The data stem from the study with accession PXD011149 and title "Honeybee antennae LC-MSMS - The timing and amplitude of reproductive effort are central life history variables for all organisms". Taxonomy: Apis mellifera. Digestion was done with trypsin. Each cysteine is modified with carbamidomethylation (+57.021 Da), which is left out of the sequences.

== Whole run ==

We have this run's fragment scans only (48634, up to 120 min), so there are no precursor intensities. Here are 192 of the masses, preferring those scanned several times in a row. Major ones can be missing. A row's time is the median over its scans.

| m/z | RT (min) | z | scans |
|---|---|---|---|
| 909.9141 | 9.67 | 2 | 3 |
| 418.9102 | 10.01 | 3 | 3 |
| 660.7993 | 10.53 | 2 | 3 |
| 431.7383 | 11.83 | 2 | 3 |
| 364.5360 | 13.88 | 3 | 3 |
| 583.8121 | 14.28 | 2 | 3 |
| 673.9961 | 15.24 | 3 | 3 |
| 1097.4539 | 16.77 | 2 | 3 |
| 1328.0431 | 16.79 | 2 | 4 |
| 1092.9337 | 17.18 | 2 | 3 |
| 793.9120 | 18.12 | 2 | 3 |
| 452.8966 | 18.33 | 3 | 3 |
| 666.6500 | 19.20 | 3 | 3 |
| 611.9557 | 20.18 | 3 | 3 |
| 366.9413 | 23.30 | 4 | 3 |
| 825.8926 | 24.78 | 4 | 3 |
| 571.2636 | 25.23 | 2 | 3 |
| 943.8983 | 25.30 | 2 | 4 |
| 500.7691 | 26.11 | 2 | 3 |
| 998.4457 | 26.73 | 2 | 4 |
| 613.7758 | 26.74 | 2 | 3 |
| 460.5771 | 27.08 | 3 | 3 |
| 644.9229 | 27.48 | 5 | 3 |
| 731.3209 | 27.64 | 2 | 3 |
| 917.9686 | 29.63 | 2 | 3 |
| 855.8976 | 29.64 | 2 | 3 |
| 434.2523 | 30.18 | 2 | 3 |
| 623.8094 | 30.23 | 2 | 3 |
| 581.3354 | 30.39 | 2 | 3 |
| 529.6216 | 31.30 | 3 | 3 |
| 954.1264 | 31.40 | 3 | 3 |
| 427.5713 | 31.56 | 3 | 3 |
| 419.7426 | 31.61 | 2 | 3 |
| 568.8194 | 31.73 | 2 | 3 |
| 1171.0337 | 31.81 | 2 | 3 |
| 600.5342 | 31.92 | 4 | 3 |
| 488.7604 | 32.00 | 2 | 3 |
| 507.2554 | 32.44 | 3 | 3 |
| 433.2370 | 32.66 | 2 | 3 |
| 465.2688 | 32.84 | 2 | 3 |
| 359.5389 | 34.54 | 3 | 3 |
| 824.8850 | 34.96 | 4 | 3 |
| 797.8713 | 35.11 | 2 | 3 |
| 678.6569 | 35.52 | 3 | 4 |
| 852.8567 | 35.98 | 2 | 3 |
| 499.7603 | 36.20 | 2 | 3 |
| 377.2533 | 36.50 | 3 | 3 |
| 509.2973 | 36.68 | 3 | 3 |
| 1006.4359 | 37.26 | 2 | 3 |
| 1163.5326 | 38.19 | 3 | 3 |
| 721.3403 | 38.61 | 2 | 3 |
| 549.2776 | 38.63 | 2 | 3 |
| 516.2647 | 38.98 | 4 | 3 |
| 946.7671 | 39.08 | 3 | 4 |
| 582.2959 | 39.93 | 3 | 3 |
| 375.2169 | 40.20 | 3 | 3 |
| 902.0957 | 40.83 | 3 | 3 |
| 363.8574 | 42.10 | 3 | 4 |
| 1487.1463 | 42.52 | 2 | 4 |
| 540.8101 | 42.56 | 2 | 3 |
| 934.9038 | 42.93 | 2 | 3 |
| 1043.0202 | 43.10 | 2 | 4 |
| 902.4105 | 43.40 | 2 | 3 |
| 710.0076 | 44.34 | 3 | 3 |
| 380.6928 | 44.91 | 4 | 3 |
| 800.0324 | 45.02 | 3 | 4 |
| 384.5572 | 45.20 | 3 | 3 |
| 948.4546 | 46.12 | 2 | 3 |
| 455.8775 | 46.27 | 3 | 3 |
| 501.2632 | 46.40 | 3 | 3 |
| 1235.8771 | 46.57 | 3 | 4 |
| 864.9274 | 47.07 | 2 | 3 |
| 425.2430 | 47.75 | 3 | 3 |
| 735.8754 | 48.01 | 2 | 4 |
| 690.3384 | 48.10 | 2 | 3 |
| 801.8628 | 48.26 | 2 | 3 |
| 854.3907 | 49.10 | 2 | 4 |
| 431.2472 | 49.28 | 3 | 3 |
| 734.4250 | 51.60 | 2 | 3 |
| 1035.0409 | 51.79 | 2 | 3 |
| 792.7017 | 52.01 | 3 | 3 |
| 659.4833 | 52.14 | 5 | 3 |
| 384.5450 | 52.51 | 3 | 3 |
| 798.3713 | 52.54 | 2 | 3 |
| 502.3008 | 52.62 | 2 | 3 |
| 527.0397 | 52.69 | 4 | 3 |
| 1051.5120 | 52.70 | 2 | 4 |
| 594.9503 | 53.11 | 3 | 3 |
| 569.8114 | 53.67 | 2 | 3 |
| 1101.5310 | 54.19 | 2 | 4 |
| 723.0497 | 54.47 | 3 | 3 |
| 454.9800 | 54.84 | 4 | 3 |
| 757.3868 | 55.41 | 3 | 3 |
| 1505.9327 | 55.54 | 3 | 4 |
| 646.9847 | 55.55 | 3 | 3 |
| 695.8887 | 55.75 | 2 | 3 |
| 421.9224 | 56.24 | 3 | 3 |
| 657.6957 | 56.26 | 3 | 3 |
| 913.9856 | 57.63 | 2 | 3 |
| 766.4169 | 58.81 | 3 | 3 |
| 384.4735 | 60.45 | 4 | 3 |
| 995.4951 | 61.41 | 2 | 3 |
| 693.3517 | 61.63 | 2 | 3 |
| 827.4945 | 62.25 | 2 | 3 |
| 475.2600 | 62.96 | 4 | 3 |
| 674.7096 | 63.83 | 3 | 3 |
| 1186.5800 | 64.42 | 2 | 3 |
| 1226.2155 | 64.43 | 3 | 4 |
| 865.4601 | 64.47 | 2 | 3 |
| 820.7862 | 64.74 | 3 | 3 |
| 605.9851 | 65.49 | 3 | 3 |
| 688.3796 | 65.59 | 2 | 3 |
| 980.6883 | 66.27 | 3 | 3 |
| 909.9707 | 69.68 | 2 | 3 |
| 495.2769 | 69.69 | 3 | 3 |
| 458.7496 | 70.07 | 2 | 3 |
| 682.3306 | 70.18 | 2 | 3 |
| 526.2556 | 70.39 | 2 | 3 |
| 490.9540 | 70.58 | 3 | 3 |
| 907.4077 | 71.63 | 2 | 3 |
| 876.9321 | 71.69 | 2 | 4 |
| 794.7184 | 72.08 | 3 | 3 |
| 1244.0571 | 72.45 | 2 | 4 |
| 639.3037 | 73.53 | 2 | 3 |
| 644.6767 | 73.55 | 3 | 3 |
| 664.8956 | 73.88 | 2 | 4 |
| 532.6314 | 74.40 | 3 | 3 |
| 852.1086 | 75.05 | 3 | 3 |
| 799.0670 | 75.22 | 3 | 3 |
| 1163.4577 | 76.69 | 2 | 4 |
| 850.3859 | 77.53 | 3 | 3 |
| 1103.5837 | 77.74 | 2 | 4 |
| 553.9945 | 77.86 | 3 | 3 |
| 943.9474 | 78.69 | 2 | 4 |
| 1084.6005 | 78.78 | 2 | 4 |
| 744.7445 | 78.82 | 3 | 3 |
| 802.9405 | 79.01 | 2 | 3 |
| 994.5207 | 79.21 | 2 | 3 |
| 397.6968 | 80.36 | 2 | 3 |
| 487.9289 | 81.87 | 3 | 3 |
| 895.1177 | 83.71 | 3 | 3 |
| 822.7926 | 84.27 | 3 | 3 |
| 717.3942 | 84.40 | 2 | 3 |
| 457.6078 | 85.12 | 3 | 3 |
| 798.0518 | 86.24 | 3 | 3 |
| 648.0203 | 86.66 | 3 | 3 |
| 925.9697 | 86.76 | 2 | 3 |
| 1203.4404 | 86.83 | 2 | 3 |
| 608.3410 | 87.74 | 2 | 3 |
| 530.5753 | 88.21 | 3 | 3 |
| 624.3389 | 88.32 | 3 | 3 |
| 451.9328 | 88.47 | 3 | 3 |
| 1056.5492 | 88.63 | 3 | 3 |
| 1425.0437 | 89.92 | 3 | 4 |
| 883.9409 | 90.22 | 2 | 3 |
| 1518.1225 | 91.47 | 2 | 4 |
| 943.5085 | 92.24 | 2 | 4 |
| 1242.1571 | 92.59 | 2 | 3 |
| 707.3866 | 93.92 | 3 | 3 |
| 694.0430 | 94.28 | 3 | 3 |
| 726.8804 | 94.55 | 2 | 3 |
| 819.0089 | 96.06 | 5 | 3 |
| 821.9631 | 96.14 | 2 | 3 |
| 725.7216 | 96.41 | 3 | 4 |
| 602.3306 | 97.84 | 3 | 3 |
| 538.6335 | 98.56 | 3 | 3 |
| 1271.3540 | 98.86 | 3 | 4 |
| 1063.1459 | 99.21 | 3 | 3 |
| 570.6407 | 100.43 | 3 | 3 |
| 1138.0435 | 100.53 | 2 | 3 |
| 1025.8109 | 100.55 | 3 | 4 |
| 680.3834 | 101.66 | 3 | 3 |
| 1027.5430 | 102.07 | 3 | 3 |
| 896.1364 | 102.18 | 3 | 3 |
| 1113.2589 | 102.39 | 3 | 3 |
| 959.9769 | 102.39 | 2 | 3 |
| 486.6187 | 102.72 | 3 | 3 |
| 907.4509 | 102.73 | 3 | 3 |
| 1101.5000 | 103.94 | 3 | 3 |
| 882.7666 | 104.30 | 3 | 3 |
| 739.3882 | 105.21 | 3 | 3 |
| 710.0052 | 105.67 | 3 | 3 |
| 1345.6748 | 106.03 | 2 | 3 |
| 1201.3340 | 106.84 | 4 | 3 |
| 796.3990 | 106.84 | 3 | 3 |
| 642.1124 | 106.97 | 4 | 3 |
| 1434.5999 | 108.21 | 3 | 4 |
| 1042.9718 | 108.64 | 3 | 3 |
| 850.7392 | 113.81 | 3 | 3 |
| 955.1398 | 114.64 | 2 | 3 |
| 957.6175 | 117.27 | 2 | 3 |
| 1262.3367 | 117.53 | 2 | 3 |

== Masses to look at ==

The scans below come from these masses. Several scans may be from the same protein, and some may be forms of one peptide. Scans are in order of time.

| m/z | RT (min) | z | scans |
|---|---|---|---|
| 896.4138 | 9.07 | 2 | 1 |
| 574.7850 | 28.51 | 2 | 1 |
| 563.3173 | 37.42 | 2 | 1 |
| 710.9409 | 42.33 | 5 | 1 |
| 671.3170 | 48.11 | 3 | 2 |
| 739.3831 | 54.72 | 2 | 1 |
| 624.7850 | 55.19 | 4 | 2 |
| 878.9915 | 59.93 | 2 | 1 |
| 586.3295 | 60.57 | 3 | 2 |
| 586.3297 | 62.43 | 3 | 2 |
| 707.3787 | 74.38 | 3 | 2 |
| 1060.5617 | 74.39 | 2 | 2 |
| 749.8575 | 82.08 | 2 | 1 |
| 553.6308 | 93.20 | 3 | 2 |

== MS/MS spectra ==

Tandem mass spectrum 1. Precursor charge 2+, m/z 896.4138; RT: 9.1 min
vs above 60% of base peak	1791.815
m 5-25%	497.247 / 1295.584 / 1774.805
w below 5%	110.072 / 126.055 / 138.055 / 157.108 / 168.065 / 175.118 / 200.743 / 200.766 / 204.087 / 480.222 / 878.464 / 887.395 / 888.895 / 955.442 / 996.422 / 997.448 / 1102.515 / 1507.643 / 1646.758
Top candidate: RQPDGLESNNSSGTSSR
Reliability: high, 90%
Other possibilities: none close
Source protein: Protein DDI1 homolog 2 isoform X1 (552049, A0A7M7GZF2)
Fragment assignments:
y1-H2O	157.11
y1	175.12
b4-NH3	480.22
b4	497.25
precursor-H2O 2+	887.40
y10	996.42
y13	1295.58
y15	1507.64
precursor	1791.82

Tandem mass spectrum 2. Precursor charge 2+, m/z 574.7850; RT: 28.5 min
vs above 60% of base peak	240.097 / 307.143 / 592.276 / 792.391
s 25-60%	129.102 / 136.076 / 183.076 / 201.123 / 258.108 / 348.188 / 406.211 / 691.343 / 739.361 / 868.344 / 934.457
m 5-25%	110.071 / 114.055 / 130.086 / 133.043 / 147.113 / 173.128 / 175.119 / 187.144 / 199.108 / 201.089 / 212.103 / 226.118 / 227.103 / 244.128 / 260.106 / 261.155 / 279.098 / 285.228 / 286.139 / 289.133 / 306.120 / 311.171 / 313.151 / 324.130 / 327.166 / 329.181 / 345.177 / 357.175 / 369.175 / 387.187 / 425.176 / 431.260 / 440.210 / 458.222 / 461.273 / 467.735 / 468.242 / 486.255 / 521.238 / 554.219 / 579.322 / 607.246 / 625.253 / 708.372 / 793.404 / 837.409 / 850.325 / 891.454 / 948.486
Top candidate: (ac)-ASGVTVADVCK
Reliability: very high, 99%
Other possibilities: none close
Source protein: Cofilin/actin-depolymerizing factor homolog (725718, A0A7M7H478)
Fragment assignments:
b1	114.06
y1-H2O	129.10
y1-NH3	130.09
immonium C(cam)	133.04
y1	147.11
VT-CO internal	173.13
b2-H2O	183.08
b2	201.09
VT internal	201.12
SGV-H2O internal	226.12
b3-H2O	240.10
SGV internal	244.13
b3	258.11
VC internal	260.11
VAD internal	286.14
y2-H2O	289.13
y2	307.14
a4	329.18
SGVT internal	345.18
b4	357.18
TVAD internal	387.19
y3	406.21
b5-H2O	440.21
b5	458.22
y4	521.24
y5	592.28
y6	691.34
y7	792.39
y8	891.45
y9	948.49
Likely interfering peptide: GEHTEAEGGIYDISNK, 3+, precursor 573.93. Ions: y2 261.16, b3 324.13, y3 348.19, b4 425.18, y4 461.27, b5 554.22, b6 625.25, y6 739.36, b9 868.34

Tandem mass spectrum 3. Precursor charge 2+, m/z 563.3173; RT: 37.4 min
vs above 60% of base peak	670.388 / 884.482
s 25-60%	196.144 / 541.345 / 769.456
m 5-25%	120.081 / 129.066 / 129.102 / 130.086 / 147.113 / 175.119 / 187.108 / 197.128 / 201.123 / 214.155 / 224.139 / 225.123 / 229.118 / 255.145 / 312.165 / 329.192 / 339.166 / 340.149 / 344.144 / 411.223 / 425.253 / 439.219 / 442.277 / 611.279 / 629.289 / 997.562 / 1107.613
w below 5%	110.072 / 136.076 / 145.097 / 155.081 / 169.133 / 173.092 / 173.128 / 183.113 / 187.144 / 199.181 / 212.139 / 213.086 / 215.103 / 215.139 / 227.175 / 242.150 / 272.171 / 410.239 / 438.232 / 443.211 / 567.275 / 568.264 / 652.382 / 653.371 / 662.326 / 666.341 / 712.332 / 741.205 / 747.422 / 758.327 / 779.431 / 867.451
Top candidate: QIDVEVIGPR
Reliability: very high, 99%
Other possibilities: none close
Source protein: Cofilin/actin-depolymerizing factor homolog (725718, A0A7M7H478)
Fragment assignments:
GP internal	155.08
y1	175.12
DV-CO internal	187.11
ID-CO internal	201.12
a2	214.16
DV internal	215.10
b2-H2O	224.14
b2-NH3	225.12
ID internal	229.12
b2	242.15
y2-NH3	255.15
y2	272.17
y3-NH3	312.17
y3	329.19
b3-H2O	339.17
b3-NH3	340.15
DVE internal	344.14
y4-NH3	425.25
b4-H2O	438.23
b4-NH3	439.22
y4	442.28
DVEV internal	443.21
y5	541.35
b5-H2O	567.28
b5-NH3	568.26
y6-H2O	652.38
b6-H2O	666.34
y6	670.39
y7	769.46
b7-H2O	779.43
y8-NH3	867.45
y8	884.48
y9	997.56

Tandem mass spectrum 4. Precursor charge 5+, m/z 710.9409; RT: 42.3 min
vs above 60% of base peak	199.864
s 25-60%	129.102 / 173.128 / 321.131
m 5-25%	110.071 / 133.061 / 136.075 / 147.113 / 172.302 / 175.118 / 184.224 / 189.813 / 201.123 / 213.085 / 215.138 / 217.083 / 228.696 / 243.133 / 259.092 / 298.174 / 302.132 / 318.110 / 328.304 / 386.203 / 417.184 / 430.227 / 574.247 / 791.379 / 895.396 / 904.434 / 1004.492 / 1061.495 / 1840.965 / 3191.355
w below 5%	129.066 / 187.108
Top candidate: no peptide assigned

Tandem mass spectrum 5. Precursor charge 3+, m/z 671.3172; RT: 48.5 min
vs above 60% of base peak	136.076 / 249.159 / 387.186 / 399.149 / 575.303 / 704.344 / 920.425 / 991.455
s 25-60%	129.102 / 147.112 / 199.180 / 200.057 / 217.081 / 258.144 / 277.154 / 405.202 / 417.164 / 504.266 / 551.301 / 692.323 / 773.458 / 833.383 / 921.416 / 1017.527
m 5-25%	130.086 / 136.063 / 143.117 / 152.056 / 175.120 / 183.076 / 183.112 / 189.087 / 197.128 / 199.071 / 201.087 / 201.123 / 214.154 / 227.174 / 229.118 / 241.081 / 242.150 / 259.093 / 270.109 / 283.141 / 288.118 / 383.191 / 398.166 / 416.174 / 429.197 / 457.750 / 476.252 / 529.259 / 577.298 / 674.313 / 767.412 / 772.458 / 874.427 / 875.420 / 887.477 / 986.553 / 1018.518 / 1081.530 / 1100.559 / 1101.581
Top candidate: YIQATDLSEASEEAVEEK
Reliability: very high, 99%
Other possibilities: none close
Source protein: Cofilin/actin-depolymerizing factor homolog (725718, A0A7M7H478)
Fragment assignments:
y1-H2O	129.10
y1-NH3	130.09
immonium Y	136.08
y1	147.11
EA-H2O internal	183.08
LS-H2O internal	183.11
TD-CO internal	189.09
TD-H2O internal	199.07
EA internal	201.09
LS internal	201.12
IQ-CO internal	214.15
TD internal	217.08
DL internal	229.12
EE-H2O internal	241.08
IQ internal	242.15
a2	249.16
y2-H2O	258.14
EE internal	259.09
ATD-H2O internal	270.11
b2	277.15
ATD internal	288.12
y3-H2O	387.19
y3	405.20
QATD internal	416.17
EASE internal	417.16
EEAV internal	429.20
b4	476.25
y4	504.27
y5	575.30
b5	577.30
b6-H2O	674.31
b6	692.32
y6	704.34
y7	833.38
b8-H2O	874.43
b8-NH3	875.42
y8	920.43
y9	991.46

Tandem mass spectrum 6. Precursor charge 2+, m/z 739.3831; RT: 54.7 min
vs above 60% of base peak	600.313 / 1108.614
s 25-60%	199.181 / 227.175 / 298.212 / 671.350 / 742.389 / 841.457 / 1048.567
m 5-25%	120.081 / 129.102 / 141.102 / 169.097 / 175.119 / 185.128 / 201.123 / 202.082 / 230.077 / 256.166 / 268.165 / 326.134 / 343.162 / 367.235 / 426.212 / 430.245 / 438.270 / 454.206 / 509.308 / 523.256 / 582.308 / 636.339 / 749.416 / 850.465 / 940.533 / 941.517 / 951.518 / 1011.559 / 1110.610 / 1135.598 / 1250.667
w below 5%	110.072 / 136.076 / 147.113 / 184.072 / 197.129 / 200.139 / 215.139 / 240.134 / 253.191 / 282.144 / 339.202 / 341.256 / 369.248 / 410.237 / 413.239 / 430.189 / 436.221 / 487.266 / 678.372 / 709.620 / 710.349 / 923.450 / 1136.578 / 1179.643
Top candidate: NDLSPTTILSTGMK
Reliability: very high, 99%
Other possibilities: none close
Source protein: Flavin reductase (NADPH) isoform X1 (412445, A0A7M7R7R9)
Fragment assignments:
y1-H2O	129.10
y1	147.11
a2	202.08
b2	230.08
b3-NH3	326.13
b3	343.16
PTTI internal	413.24
b4	430.19
y4	436.22
y5	523.26
y6	636.34
y7	749.42
y8	850.47
y9	951.52
y10	1048.57
y11	1135.60

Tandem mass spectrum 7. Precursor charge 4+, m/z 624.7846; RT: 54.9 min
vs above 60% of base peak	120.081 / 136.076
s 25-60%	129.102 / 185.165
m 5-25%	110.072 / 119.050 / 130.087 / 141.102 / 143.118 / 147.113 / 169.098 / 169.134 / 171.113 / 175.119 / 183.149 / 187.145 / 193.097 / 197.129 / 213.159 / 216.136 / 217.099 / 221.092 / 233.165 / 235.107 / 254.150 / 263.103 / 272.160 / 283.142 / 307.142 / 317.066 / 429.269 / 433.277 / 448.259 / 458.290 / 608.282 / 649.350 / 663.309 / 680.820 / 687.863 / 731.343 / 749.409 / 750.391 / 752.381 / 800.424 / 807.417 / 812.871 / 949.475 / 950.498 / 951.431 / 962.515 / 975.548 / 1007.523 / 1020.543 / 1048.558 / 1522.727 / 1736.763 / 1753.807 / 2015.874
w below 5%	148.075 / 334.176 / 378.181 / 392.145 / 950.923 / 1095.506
Top candidate: YGLFDFEYTHQCQGTSEASKK
Reliability: very high, 99%
Other possibilities: none close
Source protein: Cofilin/actin-depolymerizing factor homolog (725718, A0A7M7H478)
Fragment assignments:
immonium H	110.07
immonium F	120.08
y1-H2O	129.10
y1-NH3	130.09
immonium Y	136.08
GL-CO internal	143.12
y1	147.11
GL internal	171.11
a2	193.10
SK internal	216.14
b2	221.09
FD-CO internal	235.11
FD internal	263.10
b3	334.18
DFE internal	392.15
y4	433.28
y6	649.35
y12 2+	680.82
y13 2+	731.34
y7	750.39
y8	807.42
y14 2+	812.87
y16 2+	950.92
y10	1095.51
y15-NH3	1736.76
y17	2015.87

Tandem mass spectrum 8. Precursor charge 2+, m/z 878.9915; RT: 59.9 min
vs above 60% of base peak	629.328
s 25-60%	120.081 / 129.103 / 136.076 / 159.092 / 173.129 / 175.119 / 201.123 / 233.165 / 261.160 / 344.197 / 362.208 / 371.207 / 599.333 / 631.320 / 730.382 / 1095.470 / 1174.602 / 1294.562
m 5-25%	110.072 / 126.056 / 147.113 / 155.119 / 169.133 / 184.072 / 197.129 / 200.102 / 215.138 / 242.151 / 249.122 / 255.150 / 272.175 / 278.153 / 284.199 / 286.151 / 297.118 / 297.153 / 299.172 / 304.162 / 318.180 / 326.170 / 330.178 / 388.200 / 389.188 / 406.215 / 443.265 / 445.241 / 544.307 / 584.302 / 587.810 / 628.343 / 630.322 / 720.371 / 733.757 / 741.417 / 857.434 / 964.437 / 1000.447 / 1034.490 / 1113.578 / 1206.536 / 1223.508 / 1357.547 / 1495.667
Top candidate: WIAVLPPHIADVPNSK
Reliability: high, 90%
Other possibilities: none close
Source protein: Flavin reductase (NADPH) isoform X1 (412445, A0A7M7R7R9)
Fragment assignments:
immonium H	110.07
y1-H2O	129.10
y1	147.11
immonium W	159.09
a2	272.18
y3-H2O	330.18
b3	371.21
y4	445.24
y5	544.31
y11 2+	587.81
y7	730.38
y11	1174.60

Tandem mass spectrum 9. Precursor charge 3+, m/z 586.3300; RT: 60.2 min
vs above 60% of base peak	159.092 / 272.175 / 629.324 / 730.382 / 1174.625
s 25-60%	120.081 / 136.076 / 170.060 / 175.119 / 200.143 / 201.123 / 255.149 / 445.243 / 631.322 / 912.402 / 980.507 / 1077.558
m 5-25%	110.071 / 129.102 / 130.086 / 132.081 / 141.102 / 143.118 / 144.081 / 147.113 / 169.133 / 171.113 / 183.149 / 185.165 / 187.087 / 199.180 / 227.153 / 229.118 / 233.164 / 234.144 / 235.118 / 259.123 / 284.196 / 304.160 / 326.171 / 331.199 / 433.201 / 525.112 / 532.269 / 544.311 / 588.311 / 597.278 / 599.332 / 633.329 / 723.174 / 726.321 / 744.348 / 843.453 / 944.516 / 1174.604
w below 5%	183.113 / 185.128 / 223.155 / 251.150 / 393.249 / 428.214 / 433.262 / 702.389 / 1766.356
The same neutral mass as scan 8, at another charge and at about the same time. The peaks in common include scan 8's y1, y4, y5, y7 and y11.
Top candidate: WIAVLPPHIADVPNSK
Reliability: very high, 99%
Other possibilities: none close
Source protein: Flavin reductase (NADPH) isoform X1 (412445, A0A7M7R7R9)
Fragment assignments:
immonium H	110.07
y1-H2O	129.10
y1-NH3	130.09
y1	147.11
immonium W	159.09
y2	234.14
a2	272.18
IAV internal	284.20
y4-NH3	428.21
y4	445.24
y5	544.31
PPHIAD internal	631.32
y7	730.38
y8	843.45
y9	980.51
y10	1077.56
y11	1174.63

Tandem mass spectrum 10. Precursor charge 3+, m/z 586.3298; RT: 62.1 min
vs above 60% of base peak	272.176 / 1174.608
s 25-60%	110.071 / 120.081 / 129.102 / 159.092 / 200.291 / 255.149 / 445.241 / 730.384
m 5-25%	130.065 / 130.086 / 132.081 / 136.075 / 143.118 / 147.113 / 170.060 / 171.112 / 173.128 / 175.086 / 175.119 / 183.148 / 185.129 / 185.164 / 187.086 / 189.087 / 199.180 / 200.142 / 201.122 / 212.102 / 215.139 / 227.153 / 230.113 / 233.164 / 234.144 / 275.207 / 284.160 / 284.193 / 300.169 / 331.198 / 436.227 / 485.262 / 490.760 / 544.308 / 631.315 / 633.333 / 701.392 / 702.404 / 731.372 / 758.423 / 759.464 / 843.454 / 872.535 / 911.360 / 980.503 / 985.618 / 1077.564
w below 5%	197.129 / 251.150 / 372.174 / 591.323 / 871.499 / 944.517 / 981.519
The same precursor as scan 9, but 2 min later. Shared peaks include scan 9's y1, y2, y4, y5, y8, y9, y10 and y11.
Top candidate: WIAVLPPHIADVPNSK
Reliability: very high, 99%
Other possibilities: none close
Source protein: Flavin reductase (NADPH) isoform X1 (412445, A0A7M7R7R9)
Fragment assignments:
immonium H	110.07
y1-H2O	129.10
y1-NH3	130.09
AV-CO internal	143.12
y1	147.11
immonium W	159.09
AV internal	171.11
IA internal	185.13
VP internal	197.13
PN internal	212.10
y2	234.14
HI internal	251.15
a2	272.18
b2	300.17
y4	445.24
y9 2+	490.76
y5	544.31
PPHIAD internal	631.32
PHIADV internal	633.33
y8	843.45
y9	980.50
y10	1077.56
y11	1174.61

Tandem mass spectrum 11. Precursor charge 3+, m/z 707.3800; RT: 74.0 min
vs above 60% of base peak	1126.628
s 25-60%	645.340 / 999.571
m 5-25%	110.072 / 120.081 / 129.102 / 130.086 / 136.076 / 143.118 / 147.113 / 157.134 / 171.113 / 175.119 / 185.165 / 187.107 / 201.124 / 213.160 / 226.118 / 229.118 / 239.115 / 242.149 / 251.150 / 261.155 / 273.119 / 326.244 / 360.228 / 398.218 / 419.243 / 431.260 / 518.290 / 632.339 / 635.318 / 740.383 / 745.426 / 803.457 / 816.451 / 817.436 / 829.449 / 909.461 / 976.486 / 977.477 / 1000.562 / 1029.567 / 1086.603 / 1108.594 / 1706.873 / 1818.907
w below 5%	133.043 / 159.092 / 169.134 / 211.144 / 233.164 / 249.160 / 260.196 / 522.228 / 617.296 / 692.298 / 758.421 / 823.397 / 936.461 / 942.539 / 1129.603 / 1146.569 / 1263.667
Top candidate: IVIFGATGNTGLCALNSAVNK
Reliability: very high, 99%
Other possibilities: none close
Source protein: Flavin reductase (NADPH) isoform X1 (412445, A0A7M7R7R9)
Fragment assignments:
immonium F	120.08
y1-H2O	129.10
y1-NH3	130.09
immonium C(cam)	133.04
y1	147.11
a2	185.17
b2	213.16
y2	261.16
TGN internal	273.12
b3	326.24
y3	360.23
y4	431.26
y5	518.29
y6	632.34
y7	745.43
y8	816.45
y9	976.49
b12-H2O	1126.63
Likely interfering peptide: VAIQLNDTHPSLAIPELMR, 3+, precursor 706.72. Ions: b2 171.11, y1 175.12, y3 419.24, y5 645.34, y6 758.42, y8 942.54

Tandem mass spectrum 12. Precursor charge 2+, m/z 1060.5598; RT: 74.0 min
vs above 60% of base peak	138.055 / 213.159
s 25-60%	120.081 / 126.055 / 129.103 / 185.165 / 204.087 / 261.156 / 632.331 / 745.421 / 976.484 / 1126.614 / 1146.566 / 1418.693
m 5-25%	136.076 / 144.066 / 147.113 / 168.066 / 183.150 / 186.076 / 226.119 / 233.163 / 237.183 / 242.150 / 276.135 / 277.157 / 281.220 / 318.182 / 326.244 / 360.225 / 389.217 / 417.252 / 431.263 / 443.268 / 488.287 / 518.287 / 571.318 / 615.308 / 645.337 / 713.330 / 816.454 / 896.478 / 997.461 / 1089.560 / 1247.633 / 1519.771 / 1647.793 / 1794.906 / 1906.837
The same neutral mass as scan 11, in a different charge state and at about the same time. Recurring here: that scan's y2, y3, y4, y5, y6, y7, y8 and y9.
Top candidate: IVIFGATGNTGLCALNSAVNK
Reliability: very high, 99%
Other possibilities: none close
Source protein: Flavin reductase (NADPH) isoform X1 (412445, A0A7M7R7R9)
Fragment assignments:
immonium F	120.08
y1-H2O	129.10
y1	147.11
a2	185.17
b2	213.16
y2	261.16
FGA internal	276.14
IFG internal	318.18
b3	326.24
y3	360.23
IFGA internal	389.22
VIFG internal	417.25
y4	431.26
y5	518.29
y6-NH3	615.31
y6	632.33
y7	745.42
y8	816.45
y9	976.48
y10	1089.56
b12-H2O	1126.61
y12	1247.63
y14	1418.69
y15	1519.77
y17	1647.79
y18	1794.91

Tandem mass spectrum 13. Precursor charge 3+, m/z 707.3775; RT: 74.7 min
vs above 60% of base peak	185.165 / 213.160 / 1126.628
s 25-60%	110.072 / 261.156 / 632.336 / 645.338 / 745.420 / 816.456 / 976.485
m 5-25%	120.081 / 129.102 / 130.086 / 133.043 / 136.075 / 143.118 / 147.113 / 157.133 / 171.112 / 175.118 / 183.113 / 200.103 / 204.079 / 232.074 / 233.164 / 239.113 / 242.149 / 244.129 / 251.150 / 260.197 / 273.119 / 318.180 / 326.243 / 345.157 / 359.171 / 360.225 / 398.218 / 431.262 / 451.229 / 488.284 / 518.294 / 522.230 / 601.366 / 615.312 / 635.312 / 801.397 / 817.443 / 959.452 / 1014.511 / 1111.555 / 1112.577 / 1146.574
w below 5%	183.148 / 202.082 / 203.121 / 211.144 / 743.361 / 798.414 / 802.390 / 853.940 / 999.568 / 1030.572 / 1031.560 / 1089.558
Same neutral mass as scan 12, in a different charge state. Recurring here: that scan's y2, y3, y4, y5, y6, y7, y8 and y9.
Top candidate: IVIFGATGNTGLCALNSAVNK
Reliability: very high, 99%
Other possibilities: none close
Source protein: Flavin reductase (NADPH) isoform X1 (412445, A0A7M7R7R9)
Fragment assignments:
immonium F	120.08
y1-H2O	129.10
y1-NH3	130.09
immonium C(cam)	133.04
GL-CO internal	143.12
y1	147.11
GL internal	171.11
a2	185.17
NS internal	202.08
CA-CO internal	204.08
b2	213.16
CA internal	232.07
y2-NH3	244.13
y2	261.16
TGN internal	273.12
IFG internal	318.18
b3	326.24
LCA internal	345.16
y3	360.23
y4	431.26
y5	518.29
b6	601.37
y6-NH3	615.31
y6	632.34
y7	745.42
y8	816.46
y9-NH3	959.45
y9	976.49
b11	1031.56
b12-H2O	1126.63

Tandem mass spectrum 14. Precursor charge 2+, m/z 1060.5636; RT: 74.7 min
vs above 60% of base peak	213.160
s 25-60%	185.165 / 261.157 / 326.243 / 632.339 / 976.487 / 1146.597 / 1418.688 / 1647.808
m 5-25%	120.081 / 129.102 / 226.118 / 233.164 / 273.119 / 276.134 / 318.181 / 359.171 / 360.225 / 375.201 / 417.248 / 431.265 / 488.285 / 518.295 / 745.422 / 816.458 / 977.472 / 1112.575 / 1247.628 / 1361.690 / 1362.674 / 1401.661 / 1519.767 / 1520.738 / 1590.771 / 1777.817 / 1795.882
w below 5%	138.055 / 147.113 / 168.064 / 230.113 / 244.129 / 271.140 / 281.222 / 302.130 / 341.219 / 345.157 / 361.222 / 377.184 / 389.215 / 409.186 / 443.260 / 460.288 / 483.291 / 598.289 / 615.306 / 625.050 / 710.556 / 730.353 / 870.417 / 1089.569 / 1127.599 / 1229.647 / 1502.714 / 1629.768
The same neutral mass as scan 13, at another charge and at about the same time. Shared peaks include that scan's y2, y3, y4, y5, y6, y7, y8 and y9.
Top candidate: IVIFGATGNTGLCALNSAVNK
Reliability: very high, 99%
Other possibilities: none close
Source protein: Flavin reductase (NADPH) isoform X1 (412445, A0A7M7R7R9)
Fragment assignments:
immonium F	120.08
y1-H2O	129.10
y1	147.11
a2	185.17
b2	213.16
GAT internal	230.11
y2-NH3	244.13
y2	261.16
TGN internal	273.12
FGA internal	276.13
IFG internal	318.18
b3	326.24
LCA internal	345.16
y3	360.23
FGAT internal	377.18
VIFG internal	417.25
y4	431.27
y5	518.30
y6-NH3	615.31
y6	632.34
y7	745.42
y8	816.46
y9	976.49
y10	1089.57
b12-NH3	1127.60
y11	1146.60
y12-H2O	1229.65
y12	1247.63
y13	1361.69
y14-NH3	1401.66
y14	1418.69
y15-NH3	1502.71
y15	1519.77
y16	1590.77
y17	1647.81

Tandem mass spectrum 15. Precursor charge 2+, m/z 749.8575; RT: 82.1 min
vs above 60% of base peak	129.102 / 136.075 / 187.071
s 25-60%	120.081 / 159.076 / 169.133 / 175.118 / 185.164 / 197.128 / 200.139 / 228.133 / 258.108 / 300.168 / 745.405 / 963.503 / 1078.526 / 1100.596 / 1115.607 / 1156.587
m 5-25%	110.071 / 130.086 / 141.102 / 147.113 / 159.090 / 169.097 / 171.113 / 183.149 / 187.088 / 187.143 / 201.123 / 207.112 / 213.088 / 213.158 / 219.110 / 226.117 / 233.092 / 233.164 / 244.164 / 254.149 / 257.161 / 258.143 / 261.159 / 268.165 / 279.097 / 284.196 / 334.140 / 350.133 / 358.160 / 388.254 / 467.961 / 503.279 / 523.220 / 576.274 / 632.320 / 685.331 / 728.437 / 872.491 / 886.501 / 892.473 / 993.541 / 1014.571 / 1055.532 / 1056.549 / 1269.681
Top candidate: DAAYDAFLEDLQK
Reliability: very high, 99%
Other possibilities: none close
Source protein: Cofilin/actin-depolymerizing factor homolog (725718, A0A7M7H478)
Fragment assignments:
immonium F	120.08
y1-H2O	129.10
y1-NH3	130.09
immonium Y	136.08
y1	147.11
a2	159.08
b2	187.07
y2-H2O	257.16
b3	258.11
y2-NH3	258.14
DAF internal	334.14
AYD internal	350.13
LED internal	358.16
y3	388.25
y4	503.28
y5	632.32
y6	745.41
y7	892.47
y8	963.50
y9	1078.53

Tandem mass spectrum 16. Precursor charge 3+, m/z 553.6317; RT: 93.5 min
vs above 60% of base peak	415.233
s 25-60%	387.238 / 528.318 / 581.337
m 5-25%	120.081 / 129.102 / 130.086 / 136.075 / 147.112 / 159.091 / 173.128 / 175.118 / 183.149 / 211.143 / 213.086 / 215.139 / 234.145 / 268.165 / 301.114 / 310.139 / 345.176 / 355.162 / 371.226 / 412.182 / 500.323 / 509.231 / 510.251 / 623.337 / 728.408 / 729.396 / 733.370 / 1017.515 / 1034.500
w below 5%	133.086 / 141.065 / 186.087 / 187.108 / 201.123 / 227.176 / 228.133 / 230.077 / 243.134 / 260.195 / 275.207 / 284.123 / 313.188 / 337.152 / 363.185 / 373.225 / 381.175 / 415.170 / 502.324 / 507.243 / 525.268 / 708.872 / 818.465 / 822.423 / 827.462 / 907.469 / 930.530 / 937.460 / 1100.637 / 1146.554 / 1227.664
Top candidate: unidentified

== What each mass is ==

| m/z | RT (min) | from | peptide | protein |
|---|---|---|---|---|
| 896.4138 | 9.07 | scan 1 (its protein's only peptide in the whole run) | RQPDGLESNNSSGTSSR | Protein DDI1 homolog 2 isoform X1 (A0A7M7GZF2) (rests on one peptide) |
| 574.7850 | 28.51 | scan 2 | (ac)-ASGVTVADVCK | Cofilin/actin-depolymerizing factor homolog (A0A7M7H478) |
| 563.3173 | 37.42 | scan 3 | QIDVEVIGPR | Cofilin/actin-depolymerizing factor homolog (A0A7M7H478) |
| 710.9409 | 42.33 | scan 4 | unknown | - |
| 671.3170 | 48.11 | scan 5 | YIQATDLSEASEEAVEEK | Cofilin/actin-depolymerizing factor homolog (A0A7M7H478) |
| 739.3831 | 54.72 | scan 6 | NDLSPTTILSTGMK | Flavin reductase (NADPH) isoform X1 (A0A7M7R7R9) |
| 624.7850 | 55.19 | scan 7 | YGLFDFEYTHQCQGTSEASKK | Cofilin/actin-depolymerizing factor homolog (A0A7M7H478) |
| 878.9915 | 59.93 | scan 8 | WIAVLPPHIADVPNSK | Flavin reductase (NADPH) isoform X1 (A0A7M7R7R9) |
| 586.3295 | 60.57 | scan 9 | WIAVLPPHIADVPNSK | Flavin reductase (NADPH) isoform X1 (A0A7M7R7R9) |
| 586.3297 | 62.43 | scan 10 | WIAVLPPHIADVPNSK | Flavin reductase (NADPH) isoform X1 (A0A7M7R7R9) |
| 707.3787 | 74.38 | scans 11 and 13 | IVIFGATGNTGLCALNSAVNK | Flavin reductase (NADPH) isoform X1 (A0A7M7R7R9) |
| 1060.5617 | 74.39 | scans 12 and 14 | IVIFGATGNTGLCALNSAVNK | Flavin reductase (NADPH) isoform X1 (A0A7M7R7R9) |
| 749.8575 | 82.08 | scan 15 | DAAYDAFLEDLQK | Cofilin/actin-depolymerizing factor homolog (A0A7M7H478) |
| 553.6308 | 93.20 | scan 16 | unknown | - |

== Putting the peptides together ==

- Scans 2, 3, 5, 7 and 15: 5 peptides of Cofilin/actin-depolymerizing factor homolog (725718, A0A7M7H478). These scans cover residues 2-12, 36-58, 66-86 and 124-141 of its 148 residues.
- Scans 6, 8, 9, 10, 11, 12, 13 and 14: 3 peptides of Flavin reductase (NADPH) isoform X1 (412445, A0A7M7R7R9). These scans cover residues 4-24, 77-90 and 144-159 of its 201 residues.